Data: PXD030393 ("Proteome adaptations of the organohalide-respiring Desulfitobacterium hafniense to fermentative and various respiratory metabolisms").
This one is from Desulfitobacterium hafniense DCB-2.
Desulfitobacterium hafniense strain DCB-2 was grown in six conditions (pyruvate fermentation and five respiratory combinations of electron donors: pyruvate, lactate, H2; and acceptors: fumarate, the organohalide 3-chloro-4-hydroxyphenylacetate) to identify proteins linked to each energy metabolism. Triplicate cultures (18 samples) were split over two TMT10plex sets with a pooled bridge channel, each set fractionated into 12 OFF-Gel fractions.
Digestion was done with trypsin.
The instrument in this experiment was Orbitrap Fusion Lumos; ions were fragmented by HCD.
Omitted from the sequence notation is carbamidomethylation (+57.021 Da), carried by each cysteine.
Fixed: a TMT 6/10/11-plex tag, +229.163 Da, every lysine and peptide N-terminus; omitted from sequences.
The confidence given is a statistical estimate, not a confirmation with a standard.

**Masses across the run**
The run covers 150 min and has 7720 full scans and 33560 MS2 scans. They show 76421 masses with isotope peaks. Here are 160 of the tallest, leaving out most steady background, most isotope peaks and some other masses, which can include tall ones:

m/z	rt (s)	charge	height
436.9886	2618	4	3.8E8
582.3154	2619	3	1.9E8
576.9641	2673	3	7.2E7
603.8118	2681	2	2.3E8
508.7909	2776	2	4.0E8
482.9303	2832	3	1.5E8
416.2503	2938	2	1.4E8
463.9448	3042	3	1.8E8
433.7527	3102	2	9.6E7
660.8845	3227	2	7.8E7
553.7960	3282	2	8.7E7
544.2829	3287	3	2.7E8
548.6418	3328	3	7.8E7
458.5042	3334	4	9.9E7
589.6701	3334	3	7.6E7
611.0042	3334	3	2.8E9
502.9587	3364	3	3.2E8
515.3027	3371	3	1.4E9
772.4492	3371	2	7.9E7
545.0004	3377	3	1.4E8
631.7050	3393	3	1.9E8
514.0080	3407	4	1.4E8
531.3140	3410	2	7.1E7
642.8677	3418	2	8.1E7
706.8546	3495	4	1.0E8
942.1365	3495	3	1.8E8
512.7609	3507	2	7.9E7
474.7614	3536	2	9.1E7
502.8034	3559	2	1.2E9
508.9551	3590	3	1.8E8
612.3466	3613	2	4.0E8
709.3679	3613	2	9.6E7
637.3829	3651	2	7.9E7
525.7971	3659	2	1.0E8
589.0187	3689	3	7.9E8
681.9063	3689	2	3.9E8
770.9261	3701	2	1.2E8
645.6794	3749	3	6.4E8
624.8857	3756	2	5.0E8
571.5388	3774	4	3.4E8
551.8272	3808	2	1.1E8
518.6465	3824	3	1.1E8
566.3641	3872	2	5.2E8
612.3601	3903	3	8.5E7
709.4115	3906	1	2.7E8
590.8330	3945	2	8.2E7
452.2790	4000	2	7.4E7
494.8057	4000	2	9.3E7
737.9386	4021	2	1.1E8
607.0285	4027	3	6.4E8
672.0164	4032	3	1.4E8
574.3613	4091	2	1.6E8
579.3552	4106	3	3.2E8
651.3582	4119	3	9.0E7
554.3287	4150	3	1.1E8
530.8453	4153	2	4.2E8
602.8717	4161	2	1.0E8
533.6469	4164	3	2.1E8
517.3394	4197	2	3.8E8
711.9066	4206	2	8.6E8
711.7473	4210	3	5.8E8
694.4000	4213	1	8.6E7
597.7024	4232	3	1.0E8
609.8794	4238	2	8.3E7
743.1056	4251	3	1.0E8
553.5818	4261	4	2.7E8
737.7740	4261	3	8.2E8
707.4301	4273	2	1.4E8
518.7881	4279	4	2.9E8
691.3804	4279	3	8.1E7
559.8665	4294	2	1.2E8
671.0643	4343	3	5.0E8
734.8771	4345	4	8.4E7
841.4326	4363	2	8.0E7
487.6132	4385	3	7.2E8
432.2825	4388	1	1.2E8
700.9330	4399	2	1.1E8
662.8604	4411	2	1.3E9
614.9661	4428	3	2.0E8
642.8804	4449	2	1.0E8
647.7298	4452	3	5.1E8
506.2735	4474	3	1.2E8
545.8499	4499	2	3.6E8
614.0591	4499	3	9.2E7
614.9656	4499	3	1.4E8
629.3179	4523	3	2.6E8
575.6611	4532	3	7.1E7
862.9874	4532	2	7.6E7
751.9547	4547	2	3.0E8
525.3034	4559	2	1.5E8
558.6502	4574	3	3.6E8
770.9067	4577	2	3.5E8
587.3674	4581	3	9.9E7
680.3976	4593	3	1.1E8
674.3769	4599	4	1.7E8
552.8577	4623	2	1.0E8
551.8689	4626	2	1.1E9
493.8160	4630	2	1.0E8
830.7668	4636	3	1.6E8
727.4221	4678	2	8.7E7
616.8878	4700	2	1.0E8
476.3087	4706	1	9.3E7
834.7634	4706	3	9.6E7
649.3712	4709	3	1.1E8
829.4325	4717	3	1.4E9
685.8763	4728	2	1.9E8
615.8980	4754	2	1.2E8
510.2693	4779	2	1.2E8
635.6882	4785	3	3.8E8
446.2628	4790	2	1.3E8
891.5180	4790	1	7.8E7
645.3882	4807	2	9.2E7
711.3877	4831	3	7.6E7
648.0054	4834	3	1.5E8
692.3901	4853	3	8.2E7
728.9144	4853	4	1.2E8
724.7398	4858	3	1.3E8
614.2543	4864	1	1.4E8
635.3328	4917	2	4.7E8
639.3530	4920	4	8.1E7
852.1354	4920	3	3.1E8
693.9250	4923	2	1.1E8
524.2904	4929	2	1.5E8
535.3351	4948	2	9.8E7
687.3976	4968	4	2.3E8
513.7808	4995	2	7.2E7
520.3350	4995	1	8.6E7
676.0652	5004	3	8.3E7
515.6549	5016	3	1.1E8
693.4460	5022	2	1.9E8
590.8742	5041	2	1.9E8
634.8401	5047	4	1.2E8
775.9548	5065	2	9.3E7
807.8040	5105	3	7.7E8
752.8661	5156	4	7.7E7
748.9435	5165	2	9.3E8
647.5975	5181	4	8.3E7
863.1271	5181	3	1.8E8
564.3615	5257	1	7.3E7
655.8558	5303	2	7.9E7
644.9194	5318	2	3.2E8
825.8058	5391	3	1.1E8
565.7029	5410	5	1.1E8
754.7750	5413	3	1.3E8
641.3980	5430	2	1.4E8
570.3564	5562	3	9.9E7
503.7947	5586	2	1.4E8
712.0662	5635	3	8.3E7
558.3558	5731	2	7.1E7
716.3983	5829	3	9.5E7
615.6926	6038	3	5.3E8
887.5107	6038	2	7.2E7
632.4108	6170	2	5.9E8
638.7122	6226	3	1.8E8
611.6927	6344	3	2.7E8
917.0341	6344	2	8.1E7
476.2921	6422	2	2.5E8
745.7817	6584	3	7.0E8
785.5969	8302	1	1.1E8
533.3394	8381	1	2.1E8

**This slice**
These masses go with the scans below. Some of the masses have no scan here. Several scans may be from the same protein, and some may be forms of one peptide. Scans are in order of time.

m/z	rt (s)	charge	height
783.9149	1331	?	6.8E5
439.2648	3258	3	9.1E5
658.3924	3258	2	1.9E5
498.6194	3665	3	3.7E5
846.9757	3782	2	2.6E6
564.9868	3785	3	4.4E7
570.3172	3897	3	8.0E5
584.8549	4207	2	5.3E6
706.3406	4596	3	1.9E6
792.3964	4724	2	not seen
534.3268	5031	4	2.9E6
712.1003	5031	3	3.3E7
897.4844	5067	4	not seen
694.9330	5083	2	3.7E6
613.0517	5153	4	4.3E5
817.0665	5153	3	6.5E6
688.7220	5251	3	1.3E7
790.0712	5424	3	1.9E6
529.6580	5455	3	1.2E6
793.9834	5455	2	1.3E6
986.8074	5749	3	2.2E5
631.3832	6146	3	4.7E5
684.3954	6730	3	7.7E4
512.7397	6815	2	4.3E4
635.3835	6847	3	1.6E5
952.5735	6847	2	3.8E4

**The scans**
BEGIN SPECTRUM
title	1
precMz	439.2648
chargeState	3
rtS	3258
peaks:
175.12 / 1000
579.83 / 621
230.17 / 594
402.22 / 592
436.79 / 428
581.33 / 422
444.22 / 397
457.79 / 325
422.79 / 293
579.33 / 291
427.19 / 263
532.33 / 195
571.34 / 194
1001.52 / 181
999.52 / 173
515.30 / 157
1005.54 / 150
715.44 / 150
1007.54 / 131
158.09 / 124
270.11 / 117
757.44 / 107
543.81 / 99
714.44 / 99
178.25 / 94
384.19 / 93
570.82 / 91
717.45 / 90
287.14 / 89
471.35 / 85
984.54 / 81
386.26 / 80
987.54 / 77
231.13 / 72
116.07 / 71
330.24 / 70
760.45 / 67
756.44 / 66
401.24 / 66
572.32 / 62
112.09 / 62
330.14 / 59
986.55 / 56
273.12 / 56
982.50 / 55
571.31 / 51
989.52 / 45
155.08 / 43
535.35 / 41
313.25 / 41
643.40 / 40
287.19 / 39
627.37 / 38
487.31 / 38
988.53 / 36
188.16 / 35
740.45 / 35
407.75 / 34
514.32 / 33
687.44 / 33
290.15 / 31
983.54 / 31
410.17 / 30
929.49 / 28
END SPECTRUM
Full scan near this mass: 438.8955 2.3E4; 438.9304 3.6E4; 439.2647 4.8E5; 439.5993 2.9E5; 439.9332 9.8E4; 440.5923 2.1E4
Call: GDLKPGDR (secure)
Assignments:
- y1, 175.12
- tag ion, 230.17
- b2, 402.22
- b4(2+), 436.79
- y4, 444.22
- y6(2+), 457.79
- y4-NH3, 427.19
- b7(2+), 571.34
- b3, 515.30
- y1-NH3, 158.09
- internal PGD, 270.11
- internal LK, 471.35
- y5(2+), 401.24
- imm. R-NH3, 112.09
- y3-NH3, 330.14
- y2-NH3, 273.12
- internal PG, 155.08
- b1, 287.19
- internal KPGD, 627.37
- a3, 487.31
- y2, 290.15

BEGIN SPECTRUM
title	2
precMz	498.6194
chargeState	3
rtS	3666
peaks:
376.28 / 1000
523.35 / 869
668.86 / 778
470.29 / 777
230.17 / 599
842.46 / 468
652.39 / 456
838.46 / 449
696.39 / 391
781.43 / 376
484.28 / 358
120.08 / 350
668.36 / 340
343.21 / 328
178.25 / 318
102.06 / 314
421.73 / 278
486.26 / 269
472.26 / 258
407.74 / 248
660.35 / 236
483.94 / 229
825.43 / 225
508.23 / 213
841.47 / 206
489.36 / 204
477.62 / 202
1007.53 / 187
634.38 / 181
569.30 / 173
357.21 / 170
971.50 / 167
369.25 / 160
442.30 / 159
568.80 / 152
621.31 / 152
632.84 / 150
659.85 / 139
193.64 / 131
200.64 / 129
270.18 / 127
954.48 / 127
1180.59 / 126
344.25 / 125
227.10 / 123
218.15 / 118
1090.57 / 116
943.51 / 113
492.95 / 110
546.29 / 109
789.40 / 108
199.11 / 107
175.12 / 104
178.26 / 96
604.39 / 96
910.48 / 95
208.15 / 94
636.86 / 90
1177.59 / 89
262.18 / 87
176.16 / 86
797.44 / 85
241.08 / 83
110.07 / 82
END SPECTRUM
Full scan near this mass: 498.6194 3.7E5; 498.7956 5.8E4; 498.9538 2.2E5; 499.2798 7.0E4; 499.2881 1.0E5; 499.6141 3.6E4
Call: RTPEQ[+0.9840]EFK (secure)
Assignments:
- y1, 376.28
- y2, 523.35
- b2-NH3, 470.29
- tag ion, 230.17
- b5, 842.46
- y3, 652.39
- b4-NH3, 696.39
- y4, 781.43
- imm. F, 120.08
- imm. E, 102.06
- b5(2+), 421.73
- b6(2+), 486.26
- b5-NH3, 825.43
- y6, 1007.53
- y3-H2O, 634.38
- b4(2+), 357.21
- b6, 971.50
- b1(2+), 193.64
- b6-NH3, 954.48
- internal PE, 227.10
- y7-H2O, 1090.57
- a6, 943.51
- parent-NH3(3+), 492.95
- internal TP, 199.11
- y5, 910.48
- y2(2+), 262.18

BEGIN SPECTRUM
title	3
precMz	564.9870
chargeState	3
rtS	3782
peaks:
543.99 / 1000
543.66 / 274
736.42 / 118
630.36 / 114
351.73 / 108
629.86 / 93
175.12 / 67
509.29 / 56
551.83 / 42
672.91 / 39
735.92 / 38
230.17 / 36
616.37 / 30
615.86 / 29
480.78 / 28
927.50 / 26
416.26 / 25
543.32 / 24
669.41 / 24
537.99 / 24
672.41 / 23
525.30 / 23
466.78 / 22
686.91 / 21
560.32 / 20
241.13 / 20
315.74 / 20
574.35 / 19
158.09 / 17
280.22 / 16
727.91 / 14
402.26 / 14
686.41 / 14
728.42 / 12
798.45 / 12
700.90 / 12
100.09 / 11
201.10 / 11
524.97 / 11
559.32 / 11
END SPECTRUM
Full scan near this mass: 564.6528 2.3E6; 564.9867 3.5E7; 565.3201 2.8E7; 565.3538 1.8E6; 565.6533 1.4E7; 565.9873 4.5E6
Call: KDEEGLQIM[+15.9949]R (secure)
Assignments:
- parent-CH4SO(3+), 543.66
- b7(2+) iso1, 630.36
- b2(2+), 351.73
- b7(2+), 629.86
- y1, 175.12
- b5(2+), 509.29
- tag ion, 230.17
- b4(2+), 480.78
- y8-CH4SO, 927.50
- b3(2+), 416.26
- y6-CH4SO, 669.41
- b8(2+) iso1, 686.91
- y1-NH3, 158.09
- b8(2+), 686.41
- y7-CH4SO, 798.45

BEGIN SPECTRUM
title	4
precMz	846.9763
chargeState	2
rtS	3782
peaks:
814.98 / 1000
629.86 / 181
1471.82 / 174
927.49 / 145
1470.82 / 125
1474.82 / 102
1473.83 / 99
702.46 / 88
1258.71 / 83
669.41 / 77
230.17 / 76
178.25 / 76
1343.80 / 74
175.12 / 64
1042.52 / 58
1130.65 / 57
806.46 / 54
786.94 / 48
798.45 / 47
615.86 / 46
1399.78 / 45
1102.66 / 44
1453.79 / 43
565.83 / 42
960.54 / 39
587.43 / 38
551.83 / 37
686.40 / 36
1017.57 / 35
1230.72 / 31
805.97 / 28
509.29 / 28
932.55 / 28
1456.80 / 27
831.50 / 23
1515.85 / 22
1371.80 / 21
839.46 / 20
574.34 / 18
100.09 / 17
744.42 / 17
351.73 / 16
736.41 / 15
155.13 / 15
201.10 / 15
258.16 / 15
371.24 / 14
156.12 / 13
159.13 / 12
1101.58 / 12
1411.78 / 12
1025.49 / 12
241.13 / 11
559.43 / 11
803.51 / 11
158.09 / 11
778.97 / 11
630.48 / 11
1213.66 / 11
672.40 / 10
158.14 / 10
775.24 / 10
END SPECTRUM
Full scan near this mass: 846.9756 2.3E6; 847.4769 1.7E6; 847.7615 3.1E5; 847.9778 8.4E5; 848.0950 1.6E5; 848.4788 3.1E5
The same neutral mass as scan 3, at another charge and at about the same time. Shared peaks include scan 3's b5(2+), b7(2+), b8(2+) and y1.
Call: KDEEGLQIM[+15.9949]R (secure)
Assignments:
- parent-CH4SO(2+), 814.98
- b7(2+), 629.86
- y8-CH4SO, 927.49
- b2, 702.46
- b7, 1258.71
- y6-CH4SO, 669.41
- tag ion, 230.17
- a8, 1343.80
- y1, 175.12
- y9-CH4SO, 1042.52
- b6, 1130.65
- y7-CH4SO, 798.45
- a6, 1102.66
- b6(2+), 565.83
- b4, 960.54
- b1, 587.43
- b8(2+), 686.40
- b5, 1017.57
- a7, 1230.72
- b5(2+), 509.29
- a4, 932.55
- b3, 831.50
- b8, 1371.80
- y2-CH4SO, 258.16
- y3-CH4SO, 371.24
- a1, 559.43
- a3, 803.51
- y1-NH3, 158.09

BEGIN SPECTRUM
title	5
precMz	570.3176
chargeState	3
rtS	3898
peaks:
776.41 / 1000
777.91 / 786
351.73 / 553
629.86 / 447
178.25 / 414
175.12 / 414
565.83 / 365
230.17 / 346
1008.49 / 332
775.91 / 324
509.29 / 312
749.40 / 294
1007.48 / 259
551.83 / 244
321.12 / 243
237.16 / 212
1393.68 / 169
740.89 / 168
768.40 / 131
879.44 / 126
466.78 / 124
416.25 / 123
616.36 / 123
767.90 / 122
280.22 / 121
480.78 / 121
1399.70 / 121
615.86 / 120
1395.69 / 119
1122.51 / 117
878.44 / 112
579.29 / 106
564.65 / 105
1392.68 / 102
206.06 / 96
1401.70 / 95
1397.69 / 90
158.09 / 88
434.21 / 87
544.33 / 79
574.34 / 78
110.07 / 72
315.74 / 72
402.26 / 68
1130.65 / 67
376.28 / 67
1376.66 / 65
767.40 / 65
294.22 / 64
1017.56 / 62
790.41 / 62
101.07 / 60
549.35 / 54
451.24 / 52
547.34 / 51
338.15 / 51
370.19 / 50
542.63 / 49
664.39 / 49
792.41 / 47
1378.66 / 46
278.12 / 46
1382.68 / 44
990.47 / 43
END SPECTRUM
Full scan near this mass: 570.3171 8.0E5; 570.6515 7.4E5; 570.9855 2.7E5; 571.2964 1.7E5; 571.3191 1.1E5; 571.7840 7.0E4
Relative to scan 3, the neutral mass is about 15.99 Da heavier. The peaks in common include that scan's b2(2+), b3(2+), b4(2+), b5(2+), b7(2+) and y1.
Call: KDEEGLQIM[+31.9898]R (probable)
Assignments:
- b2(2+), 351.73
- b7(2+), 629.86
- y1, 175.12
- b6(2+), 565.83
- tag ion, 230.17
- b5(2+), 509.29
- y6, 749.40
- y8, 1007.48
- y2-NH3, 321.12
- b3(2+), 416.25
- b4(2+), 480.78
- y9, 1122.51
- y7, 878.44
- y4, 579.29
- parent-NH3(3+), 564.65
- y1-NH3, 158.09
- y3-NH3, 434.21
- b6, 1130.65
- b1(2+), 294.22
- b5, 1017.56
- imm. Q, 101.07
- y3, 451.24
- y2, 338.15

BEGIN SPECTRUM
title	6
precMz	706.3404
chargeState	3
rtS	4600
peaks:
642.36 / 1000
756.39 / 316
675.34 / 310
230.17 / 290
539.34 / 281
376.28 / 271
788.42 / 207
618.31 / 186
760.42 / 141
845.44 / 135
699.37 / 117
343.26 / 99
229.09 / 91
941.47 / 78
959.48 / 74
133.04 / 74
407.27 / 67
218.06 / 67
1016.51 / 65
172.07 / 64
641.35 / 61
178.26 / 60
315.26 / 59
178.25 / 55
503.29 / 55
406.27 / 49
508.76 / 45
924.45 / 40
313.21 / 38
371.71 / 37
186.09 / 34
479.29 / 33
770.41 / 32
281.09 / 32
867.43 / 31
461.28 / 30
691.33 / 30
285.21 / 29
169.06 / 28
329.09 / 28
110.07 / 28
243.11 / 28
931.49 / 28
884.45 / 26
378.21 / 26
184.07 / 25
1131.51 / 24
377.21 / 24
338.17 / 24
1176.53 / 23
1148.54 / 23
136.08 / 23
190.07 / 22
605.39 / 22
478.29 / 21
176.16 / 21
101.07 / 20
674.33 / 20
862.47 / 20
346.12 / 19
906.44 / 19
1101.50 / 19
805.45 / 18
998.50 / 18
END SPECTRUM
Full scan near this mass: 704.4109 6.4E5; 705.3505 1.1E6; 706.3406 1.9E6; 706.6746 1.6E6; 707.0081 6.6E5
Call: LCDGLGNGCGQGCYK (secure)
Assignments:
- y4, 756.39
- b4, 675.34
- tag ion, 230.17
- y2, 539.34
- y1, 376.28
- b5, 788.42
- b3, 618.31
- a5, 760.42
- b6, 845.44
- y3, 699.37
- b1, 343.26
- internal GNG, 229.09
- y6, 941.47
- b7, 959.48
- imm. C(cam), 133.04
- internal GC, 218.06
- b8, 1016.51
- internal GN, 172.07
- a1, 315.26
- b2, 503.29
- y6-NH3, 924.45
- internal GQ, 186.09
- b5-H2O, 770.41
- y5-NH3, 867.43
- internal GQG, 243.11
- a7, 931.49
- y5, 884.45
- b9, 1176.53
- a9, 1148.54
- imm. Y, 136.08
- internal GC-CO, 190.07
- imm. Q, 101.07
- internal CGQ, 346.12
- y7, 1101.50
- b8-H2O, 998.50

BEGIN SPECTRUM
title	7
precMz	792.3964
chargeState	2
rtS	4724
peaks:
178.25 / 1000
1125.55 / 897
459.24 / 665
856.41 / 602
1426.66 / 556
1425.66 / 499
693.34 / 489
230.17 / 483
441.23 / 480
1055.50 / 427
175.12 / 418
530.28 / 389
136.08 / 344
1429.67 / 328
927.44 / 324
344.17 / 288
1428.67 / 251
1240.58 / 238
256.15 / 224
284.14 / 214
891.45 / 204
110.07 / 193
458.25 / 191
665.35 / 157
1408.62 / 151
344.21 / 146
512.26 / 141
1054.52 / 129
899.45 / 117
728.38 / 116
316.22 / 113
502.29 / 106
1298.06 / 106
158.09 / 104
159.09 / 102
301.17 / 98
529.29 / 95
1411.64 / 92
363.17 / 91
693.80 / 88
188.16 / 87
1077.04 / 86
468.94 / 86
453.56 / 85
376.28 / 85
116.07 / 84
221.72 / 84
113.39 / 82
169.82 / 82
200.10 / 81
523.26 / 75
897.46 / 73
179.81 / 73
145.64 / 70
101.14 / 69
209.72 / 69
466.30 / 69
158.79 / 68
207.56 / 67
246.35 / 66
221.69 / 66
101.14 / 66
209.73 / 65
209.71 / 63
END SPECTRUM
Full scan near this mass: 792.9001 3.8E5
Call: NDAYYAQAPWR (secure)
Assignments:
- y9, 1125.55
- b2, 459.24
- b5, 856.41
- b4, 693.34
- tag ion, 230.17
- b7, 1055.50
- y1, 175.12
- b3, 530.28
- imm. Y, 136.08
- b6, 927.44
- y2-NH3, 344.17
- y10, 1240.58
- internal PW-CO, 256.15
- internal PW, 284.14
- y7, 891.45
- y3, 458.25
- a4, 665.35
- b1, 344.21
- y8, 1054.52
- a6, 899.45
- y6, 728.38
- a1, 316.22
- a3, 502.29
- y1-NH3, 158.09
- imm. W, 159.09
- y4, 529.29
- internal YAQ, 363.17
- internal AQ, 200.10

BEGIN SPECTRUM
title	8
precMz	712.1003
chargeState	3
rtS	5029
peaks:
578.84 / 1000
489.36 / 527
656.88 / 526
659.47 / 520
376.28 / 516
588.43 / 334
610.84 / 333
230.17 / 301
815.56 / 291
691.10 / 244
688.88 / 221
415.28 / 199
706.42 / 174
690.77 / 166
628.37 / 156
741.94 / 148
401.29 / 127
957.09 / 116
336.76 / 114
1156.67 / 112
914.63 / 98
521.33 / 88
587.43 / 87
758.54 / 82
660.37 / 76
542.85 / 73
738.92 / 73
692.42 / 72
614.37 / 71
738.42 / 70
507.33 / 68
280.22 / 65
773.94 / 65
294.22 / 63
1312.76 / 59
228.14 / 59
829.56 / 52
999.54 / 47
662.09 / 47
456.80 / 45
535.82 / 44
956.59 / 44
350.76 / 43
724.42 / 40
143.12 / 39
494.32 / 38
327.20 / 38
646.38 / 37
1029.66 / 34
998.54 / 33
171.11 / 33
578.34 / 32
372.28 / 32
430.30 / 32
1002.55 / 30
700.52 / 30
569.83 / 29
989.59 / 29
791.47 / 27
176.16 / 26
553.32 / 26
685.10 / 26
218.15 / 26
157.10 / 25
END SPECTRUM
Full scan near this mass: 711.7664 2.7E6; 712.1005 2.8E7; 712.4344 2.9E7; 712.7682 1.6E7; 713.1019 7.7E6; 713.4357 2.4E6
Call: KIEM[+15.9949]EDVGVAVIK (secure)
Assignments:
- y2, 489.36
- y4, 659.47
- y1, 376.28
- y3, 588.43
- b6(2+), 610.84
- tag ion, 230.17
- y6, 815.56
- parent-CH4SO(3+) iso1, 691.10
- b8(2+), 688.88
- b3(2+), 415.28
- parent-CH4SO(3+), 690.77
- b6-CH4SO, 1156.67
- y7, 914.63
- b1, 587.43
- y5, 758.54
- b7(2+), 660.37
- b9(2+) iso1, 738.92
- b9(2+), 738.42
- b10(2+), 773.94
- b1(2+), 294.22
- b8-CH4SO, 1312.76
- internal GVA, 228.14
- b3, 829.56
- b2(2+), 350.76
- internal VA-CO, 143.12
- internal VGVA, 327.20
- y8, 1029.66
- internal VA, 171.11
- b2, 700.52
- b5(2+), 553.32
- internal VG, 157.10

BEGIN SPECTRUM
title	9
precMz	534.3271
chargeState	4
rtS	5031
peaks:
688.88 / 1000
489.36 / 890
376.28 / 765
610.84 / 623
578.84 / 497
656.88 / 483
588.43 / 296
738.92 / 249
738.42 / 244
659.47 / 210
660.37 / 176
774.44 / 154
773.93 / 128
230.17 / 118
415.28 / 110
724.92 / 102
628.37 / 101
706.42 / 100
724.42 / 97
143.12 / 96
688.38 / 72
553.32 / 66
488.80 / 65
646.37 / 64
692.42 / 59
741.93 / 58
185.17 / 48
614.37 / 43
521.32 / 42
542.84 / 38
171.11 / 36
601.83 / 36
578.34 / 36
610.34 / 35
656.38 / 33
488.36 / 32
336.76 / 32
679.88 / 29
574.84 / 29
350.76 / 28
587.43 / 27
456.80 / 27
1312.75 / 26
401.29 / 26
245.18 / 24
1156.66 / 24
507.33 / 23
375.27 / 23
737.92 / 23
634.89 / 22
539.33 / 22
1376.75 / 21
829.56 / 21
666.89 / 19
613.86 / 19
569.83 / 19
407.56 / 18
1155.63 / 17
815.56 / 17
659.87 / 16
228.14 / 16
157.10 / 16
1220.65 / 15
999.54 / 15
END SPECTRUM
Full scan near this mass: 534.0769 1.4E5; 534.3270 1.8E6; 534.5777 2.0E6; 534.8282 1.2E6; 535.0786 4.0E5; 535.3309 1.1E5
Same neutral mass as scan 8, in a different charge state and at about the same time. Recurring here: scan 8's b8(2+), b9(2+), b10(2+), y1, y2, y3, y4 and y6.
Call: KIEM[+15.9949]EDVGVAVIK (secure)
Assignments:
- b8(2+), 688.88
- y2, 489.36
- y1, 376.28
- b6(2+), 610.84
- y3, 588.43
- b9(2+) iso1, 738.92
- b9(2+), 738.42
- y4, 659.47
- b7(2+), 660.37
- y12(2+), 774.44
- b10(2+), 773.93
- tag ion, 230.17
- b3(2+), 415.28
- internal VA-CO, 143.12
- b5(2+), 553.32
- b4(2+), 488.80
- internal VA, 171.11
- b6-H2O(2+), 601.83
- b8-H2O(2+), 679.88
- b2(2+), 350.76
- b1, 587.43
- b8-CH4SO, 1312.75
- y2(2+), 245.18
- b6-CH4SO, 1156.66
- b8, 1376.75
- b3, 829.56
- y6, 815.56
- internal GVA, 228.14
- internal VG, 157.10
- b6, 1220.65

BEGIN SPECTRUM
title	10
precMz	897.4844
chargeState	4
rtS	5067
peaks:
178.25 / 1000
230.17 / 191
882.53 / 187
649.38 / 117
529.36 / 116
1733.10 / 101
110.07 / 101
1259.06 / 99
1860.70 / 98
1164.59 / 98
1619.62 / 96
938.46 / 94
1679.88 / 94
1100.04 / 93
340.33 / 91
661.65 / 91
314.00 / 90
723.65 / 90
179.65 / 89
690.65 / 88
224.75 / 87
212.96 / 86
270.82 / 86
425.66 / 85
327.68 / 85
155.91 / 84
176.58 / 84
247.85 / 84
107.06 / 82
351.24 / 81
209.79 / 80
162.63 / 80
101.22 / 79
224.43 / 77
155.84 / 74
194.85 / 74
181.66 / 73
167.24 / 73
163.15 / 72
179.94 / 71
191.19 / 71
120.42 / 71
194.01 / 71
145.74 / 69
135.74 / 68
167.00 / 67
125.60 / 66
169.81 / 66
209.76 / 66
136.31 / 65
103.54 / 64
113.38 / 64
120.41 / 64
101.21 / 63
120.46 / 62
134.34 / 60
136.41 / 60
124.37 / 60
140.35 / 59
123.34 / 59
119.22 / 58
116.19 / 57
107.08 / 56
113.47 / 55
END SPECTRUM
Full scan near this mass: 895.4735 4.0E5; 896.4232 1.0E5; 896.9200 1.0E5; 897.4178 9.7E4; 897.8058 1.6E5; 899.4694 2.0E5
Call: no peptide assigned

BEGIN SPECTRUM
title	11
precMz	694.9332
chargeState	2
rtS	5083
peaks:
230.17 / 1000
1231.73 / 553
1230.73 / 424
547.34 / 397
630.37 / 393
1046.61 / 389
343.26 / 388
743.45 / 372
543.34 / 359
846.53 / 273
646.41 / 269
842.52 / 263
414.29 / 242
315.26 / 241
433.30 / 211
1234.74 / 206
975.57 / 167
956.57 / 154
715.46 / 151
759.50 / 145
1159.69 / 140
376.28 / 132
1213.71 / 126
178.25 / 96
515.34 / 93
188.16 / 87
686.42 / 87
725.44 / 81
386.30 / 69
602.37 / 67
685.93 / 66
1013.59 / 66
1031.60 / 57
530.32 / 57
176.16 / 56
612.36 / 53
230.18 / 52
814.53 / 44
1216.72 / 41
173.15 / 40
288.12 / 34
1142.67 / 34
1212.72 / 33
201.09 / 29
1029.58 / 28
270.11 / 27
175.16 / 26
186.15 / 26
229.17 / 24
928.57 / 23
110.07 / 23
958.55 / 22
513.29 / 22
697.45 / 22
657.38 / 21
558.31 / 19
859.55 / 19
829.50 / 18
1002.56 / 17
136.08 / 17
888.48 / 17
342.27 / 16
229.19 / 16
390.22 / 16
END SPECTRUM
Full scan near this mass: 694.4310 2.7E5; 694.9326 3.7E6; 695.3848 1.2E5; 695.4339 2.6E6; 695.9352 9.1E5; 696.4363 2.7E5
Call: LAESLVNGK (secure)
Assignments:
- tag ion, 230.17
- y3, 547.34
- b4, 630.37
- y8, 1046.61
- b1, 343.26
- b5, 743.45
- b3, 543.34
- y6, 846.53
- y4, 646.41
- b6, 842.52
- b2, 414.29
- a1, 315.26
- y2, 433.30
- y7, 975.57
- b7, 956.57
- a5, 715.46
- y5, 759.50
- y1, 376.28
- a3, 515.34
- parent-NH3(2+), 686.42
- b5-H2O, 725.44
- a2, 386.30
- a4, 602.37
- parent-H2O(2+), 685.93
- b8, 1013.59
- y3-NH3, 530.32
- b4-H2O, 612.36
- a6, 814.53
- internal AES, 288.12
- internal AE, 201.09
- y8-NH3, 1029.58
- internal AES-H2O, 270.11
- a7, 928.57
- y7-NH3, 958.55
- y6-NH3, 829.50

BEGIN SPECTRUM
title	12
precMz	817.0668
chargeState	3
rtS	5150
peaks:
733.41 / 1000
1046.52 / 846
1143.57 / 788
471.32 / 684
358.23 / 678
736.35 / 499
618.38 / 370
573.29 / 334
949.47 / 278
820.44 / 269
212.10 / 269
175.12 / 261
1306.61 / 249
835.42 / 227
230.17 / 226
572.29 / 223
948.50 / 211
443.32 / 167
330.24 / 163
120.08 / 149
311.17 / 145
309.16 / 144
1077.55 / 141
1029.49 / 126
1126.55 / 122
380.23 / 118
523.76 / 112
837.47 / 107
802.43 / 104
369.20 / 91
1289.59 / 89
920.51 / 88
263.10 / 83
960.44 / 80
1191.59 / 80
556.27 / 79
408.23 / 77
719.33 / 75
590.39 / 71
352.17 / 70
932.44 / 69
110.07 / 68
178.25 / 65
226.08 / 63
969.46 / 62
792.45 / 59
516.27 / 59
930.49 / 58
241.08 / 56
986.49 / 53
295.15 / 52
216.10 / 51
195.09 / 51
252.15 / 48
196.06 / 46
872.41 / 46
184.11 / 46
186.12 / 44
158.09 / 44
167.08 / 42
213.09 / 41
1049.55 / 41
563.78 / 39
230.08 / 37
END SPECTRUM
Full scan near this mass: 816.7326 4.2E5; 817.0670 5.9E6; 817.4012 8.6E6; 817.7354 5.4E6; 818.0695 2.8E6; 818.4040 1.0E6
Call: QIFDSQENDPPNVYGFGHR (secure)
Assignments:
- b4, 733.41
- y9, 1046.52
- y10, 1143.57
- b2, 471.32
- b1, 358.23
- y6, 736.35
- b3, 618.38
- y5, 573.29
- y8, 949.47
- b5, 820.44
- internal PN, 212.10
- y1, 175.12
- b9, 1306.61
- y7, 835.42
- tag ion, 230.17
- y10(2+), 572.29
- b6, 948.50
- a2, 443.32
- a1, 330.24
- imm. F, 120.08
- internal PNV, 311.17
- internal PPN, 309.16
- b7, 1077.55
- y9-NH3, 1029.49
- y10-NH3, 1126.55
- y9(2+), 523.76
- b5-H2O, 802.43
- y3, 369.20
- b9-NH3, 1289.59
- a6, 920.51
- internal FD, 263.10
- b8, 1191.59
- y5-NH3, 556.27
- internal PPNV, 408.23
- y6-NH3, 719.33
- a3, 590.39
- y3-NH3, 352.17
- y8-NH3, 932.44
- imm. H, 110.07
- a5, 792.45
- y4, 516.27
- b6-H2O, 930.49
- y2-NH3, 295.15
- internal SQ, 216.10
- internal GH, 195.09
- internal PN-CO, 184.11
- y1-NH3, 158.09
- internal DP, 213.09
- a7, 1049.55
- y10-NH3(2+), 563.78
- internal ND, 230.08

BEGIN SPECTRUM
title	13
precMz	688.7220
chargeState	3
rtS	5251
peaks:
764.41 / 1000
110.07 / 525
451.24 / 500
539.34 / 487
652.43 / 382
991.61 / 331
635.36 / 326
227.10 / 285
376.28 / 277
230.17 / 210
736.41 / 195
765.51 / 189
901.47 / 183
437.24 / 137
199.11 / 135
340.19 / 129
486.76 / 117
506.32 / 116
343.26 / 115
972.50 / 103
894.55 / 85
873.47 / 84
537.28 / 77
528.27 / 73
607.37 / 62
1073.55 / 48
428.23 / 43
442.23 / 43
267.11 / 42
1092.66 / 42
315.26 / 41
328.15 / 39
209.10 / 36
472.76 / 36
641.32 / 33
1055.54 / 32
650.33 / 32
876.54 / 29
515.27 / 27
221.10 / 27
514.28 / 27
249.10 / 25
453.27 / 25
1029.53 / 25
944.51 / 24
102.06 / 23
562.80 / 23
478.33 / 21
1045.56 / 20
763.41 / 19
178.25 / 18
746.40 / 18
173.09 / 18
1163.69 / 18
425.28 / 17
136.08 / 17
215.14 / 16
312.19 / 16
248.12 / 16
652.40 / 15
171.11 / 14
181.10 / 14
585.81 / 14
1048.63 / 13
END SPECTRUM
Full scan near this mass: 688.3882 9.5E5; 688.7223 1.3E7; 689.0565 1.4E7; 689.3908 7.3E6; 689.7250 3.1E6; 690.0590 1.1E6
Call: LYEEHATPEILYK (secure)
Assignments:
- b4, 764.41
- imm. H, 110.07
- b5(2+), 451.24
- y2, 539.34
- y3, 652.43
- y6, 991.61
- b3, 635.36
- internal PE, 227.10
- y1, 376.28
- tag ion, 230.17
- a4, 736.41
- y4, 765.51
- b5, 901.47
- internal TP, 199.11
- internal PEI, 340.19
- b6(2+), 486.76
- b2, 506.32
- b1, 343.26
- b6, 972.50
- y5, 894.55
- a5, 873.47
- b7(2+), 537.28
- b7-H2O(2+), 528.27
- a3, 607.37
- b7, 1073.55
- b5-H2O(2+), 442.23
- internal EH, 267.11
- y7, 1092.66
- a1, 315.26
- internal TPE, 328.15
- internal HA, 209.10
- b9-H2O(2+), 641.32
- b7-H2O, 1055.54
- b9(2+), 650.33
- y5-H2O, 876.54
- internal EH-H2O, 249.10
- internal PEIL, 453.27
- a6, 944.51
- imm. E, 102.06
- a2, 478.33
- a7, 1045.56
- b11(2+), 763.41
- b4-H2O, 746.40
- internal AT, 173.09
- y8, 1163.69
- imm. Y, 136.08
- internal TP-CO, 171.11
- internal TP-H2O, 181.10
- b8(2+), 585.81

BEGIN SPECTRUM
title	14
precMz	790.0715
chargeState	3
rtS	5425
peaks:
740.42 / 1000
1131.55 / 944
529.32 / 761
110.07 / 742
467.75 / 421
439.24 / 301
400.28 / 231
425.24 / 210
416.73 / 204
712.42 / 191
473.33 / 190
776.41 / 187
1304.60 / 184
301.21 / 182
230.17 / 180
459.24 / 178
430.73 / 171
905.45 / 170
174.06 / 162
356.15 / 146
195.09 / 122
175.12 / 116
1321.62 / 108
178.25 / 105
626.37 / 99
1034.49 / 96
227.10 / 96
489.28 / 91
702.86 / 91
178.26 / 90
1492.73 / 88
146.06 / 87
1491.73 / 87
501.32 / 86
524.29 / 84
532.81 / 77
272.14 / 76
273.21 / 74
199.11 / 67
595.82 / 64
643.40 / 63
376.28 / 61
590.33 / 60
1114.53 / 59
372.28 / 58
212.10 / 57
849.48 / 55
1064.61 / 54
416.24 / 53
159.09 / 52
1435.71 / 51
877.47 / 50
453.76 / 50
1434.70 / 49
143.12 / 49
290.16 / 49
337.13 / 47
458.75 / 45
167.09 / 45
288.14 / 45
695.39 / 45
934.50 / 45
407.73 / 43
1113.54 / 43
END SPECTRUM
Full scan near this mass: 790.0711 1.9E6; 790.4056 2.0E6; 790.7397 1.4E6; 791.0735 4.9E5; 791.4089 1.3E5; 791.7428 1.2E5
Call: no reliable match

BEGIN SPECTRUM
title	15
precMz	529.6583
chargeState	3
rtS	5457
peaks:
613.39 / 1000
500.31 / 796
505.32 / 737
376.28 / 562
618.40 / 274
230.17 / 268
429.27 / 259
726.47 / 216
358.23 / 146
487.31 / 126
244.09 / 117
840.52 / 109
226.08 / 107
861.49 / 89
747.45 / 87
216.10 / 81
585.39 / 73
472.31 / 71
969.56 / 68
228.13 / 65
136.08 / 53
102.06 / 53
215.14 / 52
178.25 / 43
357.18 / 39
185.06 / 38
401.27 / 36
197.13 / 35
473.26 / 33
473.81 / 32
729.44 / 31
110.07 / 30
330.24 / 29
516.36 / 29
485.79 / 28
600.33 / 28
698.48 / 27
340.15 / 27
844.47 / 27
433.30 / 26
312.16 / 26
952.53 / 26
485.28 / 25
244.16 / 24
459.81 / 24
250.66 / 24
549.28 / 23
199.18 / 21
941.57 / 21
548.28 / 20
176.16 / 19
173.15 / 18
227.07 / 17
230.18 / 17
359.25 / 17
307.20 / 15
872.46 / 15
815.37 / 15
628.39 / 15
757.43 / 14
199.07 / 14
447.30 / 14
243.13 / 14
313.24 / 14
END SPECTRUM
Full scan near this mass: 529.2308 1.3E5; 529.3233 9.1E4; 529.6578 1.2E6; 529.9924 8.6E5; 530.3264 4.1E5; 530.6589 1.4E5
Call: QAALINELEK (secure)
Assignments:
- b4, 613.39
- b3, 500.31
- y2, 505.32
- y1, 376.28
- y3, 618.40
- tag ion, 230.17
- b2, 429.27
- b5, 726.47
- b1, 358.23
- y2-H2O, 487.31
- internal NE, 244.09
- b6, 840.52
- internal NE-H2O, 226.08
- y5, 861.49
- y4, 747.45
- internal NE-CO, 216.10
- a4, 585.39
- a3, 472.31
- b7, 969.56
- internal IN, 228.13
- imm. E, 102.06
- internal EL-CO, 215.14
- internal INE, 357.18
- a2, 401.27
- y4-H2O, 729.44
- a1, 330.24
- a5, 698.48
- y5-NH3, 844.47
- b7-NH3, 952.53
- y2-H2O(2+), 244.16
- a7, 941.57
- y1-NH3, 359.25
- internal EL, 243.13

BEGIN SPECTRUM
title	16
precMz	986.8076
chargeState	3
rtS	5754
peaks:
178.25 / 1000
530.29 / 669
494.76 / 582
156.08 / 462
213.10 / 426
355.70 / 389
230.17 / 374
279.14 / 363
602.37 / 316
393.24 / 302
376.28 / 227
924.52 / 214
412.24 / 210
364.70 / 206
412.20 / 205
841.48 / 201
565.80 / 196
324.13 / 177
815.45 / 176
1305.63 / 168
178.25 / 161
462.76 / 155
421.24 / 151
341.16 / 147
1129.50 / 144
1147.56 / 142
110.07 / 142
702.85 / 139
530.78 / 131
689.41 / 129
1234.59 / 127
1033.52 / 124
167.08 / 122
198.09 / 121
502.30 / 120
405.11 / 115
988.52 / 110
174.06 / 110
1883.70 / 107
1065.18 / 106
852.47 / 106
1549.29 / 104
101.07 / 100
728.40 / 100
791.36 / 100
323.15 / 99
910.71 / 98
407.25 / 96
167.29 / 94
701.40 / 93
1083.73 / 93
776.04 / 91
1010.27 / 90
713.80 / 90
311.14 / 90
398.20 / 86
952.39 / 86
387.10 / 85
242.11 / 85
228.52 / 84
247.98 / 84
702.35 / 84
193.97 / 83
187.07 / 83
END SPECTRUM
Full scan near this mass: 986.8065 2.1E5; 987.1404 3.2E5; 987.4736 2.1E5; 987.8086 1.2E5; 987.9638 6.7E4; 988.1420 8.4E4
Call: YHPTLM[+15.9949]AASGEQAVQSLEDCIAQGH (secure)
Assignments:
- b2, 530.29
- b6(2+), 494.76
- y1, 156.08
- y2, 213.10
- b4-H2O(2+), 355.70
- tag ion, 230.17
- b1, 393.24
- b6-CH4SO, 924.52
- b5-H2O(2+), 412.24
- b4(2+), 364.70
- y4, 412.20
- b5, 841.48
- b8(2+), 565.80
- y3-NH3, 324.13
- b5(2+), 421.24
- y3, 341.16
- y10, 1129.50
- imm. H, 110.07
- b11(2+) iso1, 702.85
- y4-NH3(2+), 198.09
- a2, 502.30
- internal EDC, 405.11
- b6, 988.52
- imm. Q, 101.07
- b4, 728.40
- y3-H2O, 323.15
- internal EDC-H2O, 387.10
- b11(2+), 702.35
- internal GE, 187.07

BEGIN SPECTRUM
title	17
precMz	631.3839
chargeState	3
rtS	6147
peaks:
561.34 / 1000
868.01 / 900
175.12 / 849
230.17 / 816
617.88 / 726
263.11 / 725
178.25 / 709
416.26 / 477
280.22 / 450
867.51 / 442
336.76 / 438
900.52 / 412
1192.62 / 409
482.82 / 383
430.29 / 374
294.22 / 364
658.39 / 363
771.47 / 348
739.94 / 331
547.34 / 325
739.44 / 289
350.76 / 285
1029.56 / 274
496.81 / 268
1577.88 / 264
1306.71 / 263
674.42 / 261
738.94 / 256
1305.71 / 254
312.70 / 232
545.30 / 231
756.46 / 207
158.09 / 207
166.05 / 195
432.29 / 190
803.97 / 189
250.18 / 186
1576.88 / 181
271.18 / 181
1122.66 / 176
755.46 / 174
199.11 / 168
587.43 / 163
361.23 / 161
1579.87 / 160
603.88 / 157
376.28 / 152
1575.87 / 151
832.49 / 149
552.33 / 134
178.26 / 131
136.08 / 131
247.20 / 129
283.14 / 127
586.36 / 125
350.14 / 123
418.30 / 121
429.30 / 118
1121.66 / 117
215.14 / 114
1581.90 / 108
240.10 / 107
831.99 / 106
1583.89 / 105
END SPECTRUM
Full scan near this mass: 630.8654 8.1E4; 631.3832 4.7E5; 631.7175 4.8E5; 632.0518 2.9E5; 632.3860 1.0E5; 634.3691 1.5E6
Call: KIYEEIIEQIR (secure)
Assignments:
- b5(2+), 561.34
- y1, 175.12
- tag ion, 230.17
- b6(2+), 617.88
- y3, 416.26
- y7, 900.52
- y9, 1192.62
- b1(2+), 294.22
- y5, 658.39
- y6, 771.47
- b8(2+) iso2, 739.94
- b8(2+) iso1, 739.44
- b2(2+), 350.76
- y8, 1029.56
- b4(2+), 496.81
- y10 iso1, 1306.71
- b7(2+), 674.42
- b8(2+), 738.94
- y10, 1305.71
- y4, 545.30
- y1-NH3, 158.09
- b3(2+), 432.29
- y2-NH3, 271.18
- b1, 587.43
- b5-H2O(2+), 552.33
- imm. Y, 136.08
- b5, 1121.66

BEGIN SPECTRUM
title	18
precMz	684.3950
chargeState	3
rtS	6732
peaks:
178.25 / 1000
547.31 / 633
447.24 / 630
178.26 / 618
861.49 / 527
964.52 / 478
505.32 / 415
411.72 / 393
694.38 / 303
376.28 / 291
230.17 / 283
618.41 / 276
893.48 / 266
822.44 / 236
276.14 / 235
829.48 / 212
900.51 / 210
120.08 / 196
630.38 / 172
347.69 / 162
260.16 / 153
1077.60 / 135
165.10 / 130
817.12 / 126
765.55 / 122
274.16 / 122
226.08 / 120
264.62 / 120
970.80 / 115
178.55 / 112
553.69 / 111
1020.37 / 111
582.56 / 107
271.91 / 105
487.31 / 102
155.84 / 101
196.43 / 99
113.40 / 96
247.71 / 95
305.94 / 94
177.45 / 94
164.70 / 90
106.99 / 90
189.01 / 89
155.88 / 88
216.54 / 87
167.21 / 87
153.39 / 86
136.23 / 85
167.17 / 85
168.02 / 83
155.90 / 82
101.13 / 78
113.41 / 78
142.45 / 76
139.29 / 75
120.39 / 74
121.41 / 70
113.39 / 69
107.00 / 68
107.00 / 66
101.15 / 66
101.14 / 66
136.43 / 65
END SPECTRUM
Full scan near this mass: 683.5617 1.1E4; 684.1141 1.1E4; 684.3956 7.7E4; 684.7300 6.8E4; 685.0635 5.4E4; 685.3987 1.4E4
Against scan 15, this peptide measures about 464.21 Da heavier. The peaks in common include scan 15's y1, y2, y3 and y5. Moved by the same mass: that scan's b1 to 822.44 (b5 here), b2 to 893.48 (b6 here), b3 to 964.52 (b7 here), b4 to 1077.60 (b8 here).
Call: M[+15.9949]AVFQAALINELEK (secure)
Assignments:
- b3, 547.31
- y5, 861.49
- b7, 964.52
- y2, 505.32
- b4, 694.38
- y1, 376.28
- tag ion, 230.17
- y3, 618.41
- b6, 893.48
- b5, 822.44
- y13-NH3(2+), 829.48
- b7-CH4SO, 900.51
- imm. F, 120.08
- b4-CH4SO, 630.38
- b8, 1077.60
- y2-H2O, 487.31

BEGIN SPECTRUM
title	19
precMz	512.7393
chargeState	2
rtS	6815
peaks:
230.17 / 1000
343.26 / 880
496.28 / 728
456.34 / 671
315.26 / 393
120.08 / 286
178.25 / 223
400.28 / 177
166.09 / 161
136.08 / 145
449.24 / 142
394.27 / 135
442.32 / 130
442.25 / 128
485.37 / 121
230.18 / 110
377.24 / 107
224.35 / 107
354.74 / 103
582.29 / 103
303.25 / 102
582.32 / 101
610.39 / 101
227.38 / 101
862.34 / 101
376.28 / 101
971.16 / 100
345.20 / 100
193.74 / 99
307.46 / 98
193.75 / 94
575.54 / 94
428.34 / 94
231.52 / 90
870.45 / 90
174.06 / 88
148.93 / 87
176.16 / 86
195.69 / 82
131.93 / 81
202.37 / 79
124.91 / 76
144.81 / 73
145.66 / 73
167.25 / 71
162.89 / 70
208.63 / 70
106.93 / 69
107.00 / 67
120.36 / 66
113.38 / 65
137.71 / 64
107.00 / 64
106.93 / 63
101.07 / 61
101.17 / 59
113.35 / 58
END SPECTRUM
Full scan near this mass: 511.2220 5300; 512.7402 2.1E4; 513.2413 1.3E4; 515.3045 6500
Call: none found

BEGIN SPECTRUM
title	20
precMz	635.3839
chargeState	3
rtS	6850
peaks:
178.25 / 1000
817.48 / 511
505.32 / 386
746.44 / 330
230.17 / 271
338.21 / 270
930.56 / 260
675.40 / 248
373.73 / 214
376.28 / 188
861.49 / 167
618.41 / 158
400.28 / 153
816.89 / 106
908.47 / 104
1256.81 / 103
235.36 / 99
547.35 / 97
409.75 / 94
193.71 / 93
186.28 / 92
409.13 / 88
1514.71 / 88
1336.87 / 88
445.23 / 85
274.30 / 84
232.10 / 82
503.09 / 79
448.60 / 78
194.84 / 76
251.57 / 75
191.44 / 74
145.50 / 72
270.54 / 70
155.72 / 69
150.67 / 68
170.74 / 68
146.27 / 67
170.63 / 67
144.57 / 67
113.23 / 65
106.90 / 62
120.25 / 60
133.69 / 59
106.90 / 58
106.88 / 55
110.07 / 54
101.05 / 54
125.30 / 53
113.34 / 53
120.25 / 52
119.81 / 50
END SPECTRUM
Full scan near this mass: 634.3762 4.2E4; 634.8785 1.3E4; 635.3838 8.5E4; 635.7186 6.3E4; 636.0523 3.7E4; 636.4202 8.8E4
Compared with scan 15, the neutral mass is about 317.18 Da heavier. Shared peaks include scan 15's y1, y2, y3 and y5. Moved by the same mass: scan 15's b1 to 675.40 (b4 here), b2 to 746.44 (b5 here), b3 to 817.48 (b6 here), b4 to 930.56 (b7 here).
Call: AVFQAALINELEK (secure)
Assignments:
- b6, 817.48
- y2, 505.32
- b5, 746.44
- tag ion, 230.17
- b7, 930.56
- b4, 675.40
- y1, 376.28
- y5, 861.49
- y3, 618.41
- b2, 400.28
- b3, 547.35

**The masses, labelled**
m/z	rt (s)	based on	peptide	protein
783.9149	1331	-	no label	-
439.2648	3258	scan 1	GDLKPGDR	GntR domain protein (B8FPJ1)
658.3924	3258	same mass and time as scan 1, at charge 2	GDLKPGDR	GntR domain protein (B8FPJ1)
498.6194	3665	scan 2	RTPEQ[+0.9840]EFK	pheT
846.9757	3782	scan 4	KDEEGLQIM[+15.9949]R	NADPH-dependent FMN reductase (B8FVA6)
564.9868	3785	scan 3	KDEEGLQIM[+15.9949]R	NADPH-dependent FMN reductase (B8FVA6)
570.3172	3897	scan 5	KDEEGLQIM[+31.9898]R	NADPH-dependent FMN reductase (B8FVA6)
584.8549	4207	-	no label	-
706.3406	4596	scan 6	LCDGLGNGCGQGCYK	Dhaf_1981 (or a close relative)
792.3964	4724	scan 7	NDAYYAQAPWR	Oxidoreductase domain protein (B8FWK6)
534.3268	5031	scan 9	KIEM[+15.9949]EDVGVAVIK	Oxidoreductase domain protein (B8FWK6)
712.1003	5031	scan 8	KIEM[+15.9949]EDVGVAVIK	Oxidoreductase domain protein (B8FWK6)
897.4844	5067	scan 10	no label	-
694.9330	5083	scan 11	LAESLVNGK	Dhaf_1981 (or a close relative)
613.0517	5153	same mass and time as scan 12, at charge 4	QIFDSQENDPPNVYGFGHR	Oxidoreductase domain protein (B8FWK6)
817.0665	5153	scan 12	QIFDSQENDPPNVYGFGHR	Oxidoreductase domain protein (B8FWK6)
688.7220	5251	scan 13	LYEEHATPEILYK	GntR domain protein (B8FPJ1)
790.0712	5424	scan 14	no label	-
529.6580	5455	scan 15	QAALINELEK	Membrane spanning protein (B8FYM1)
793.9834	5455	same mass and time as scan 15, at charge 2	QAALINELEK	Membrane spanning protein (B8FYM1)
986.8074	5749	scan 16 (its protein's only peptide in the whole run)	YHPTLM[+15.9949]AASGEQAVQSLEDCIAQGH	Hydrogenase (NiFe) small subunit HydA (B8G2D9) (rests on one peptide)
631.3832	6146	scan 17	KIYEEIIEQIR	GntR domain protein (B8FPJ1)
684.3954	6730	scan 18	M[+15.9949]AVFQAALINELEK	Membrane spanning protein (B8FYM1)
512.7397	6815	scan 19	no label	-
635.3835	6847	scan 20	AVFQAALINELEK	Membrane spanning protein (B8FYM1)
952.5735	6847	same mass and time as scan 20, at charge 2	AVFQAALINELEK	Membrane spanning protein (B8FYM1)

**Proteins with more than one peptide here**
- Scans 1, 13 and 17: 3 peptides of GntR domain protein (Dhaf_3405, B8FPJ1). These scans cover residues 10-20, 26-33 and 186-198 of its 239 residues.
- Scans 6 and 11: 2 peptides of UPF0251 protein Dhaf_1981 (Dhaf_1981, B8FRA6). These scans cover residues 77-85 and 96-110 of its 125 residues. Each could also come from a close relative.
- Scans 7, 8, 9 and 12: 3 peptides of Oxidoreductase domain protein (Dhaf_4503, B8FWK6). These scans cover residues 158-168, 209-221 and 278-296 of its 345 residues.
- Scans 15, 18 and 20: 3 peptides of Membrane spanning protein (Dhaf_2921, B8FYM1). These scans cover residues 1-14 of its 250 residues.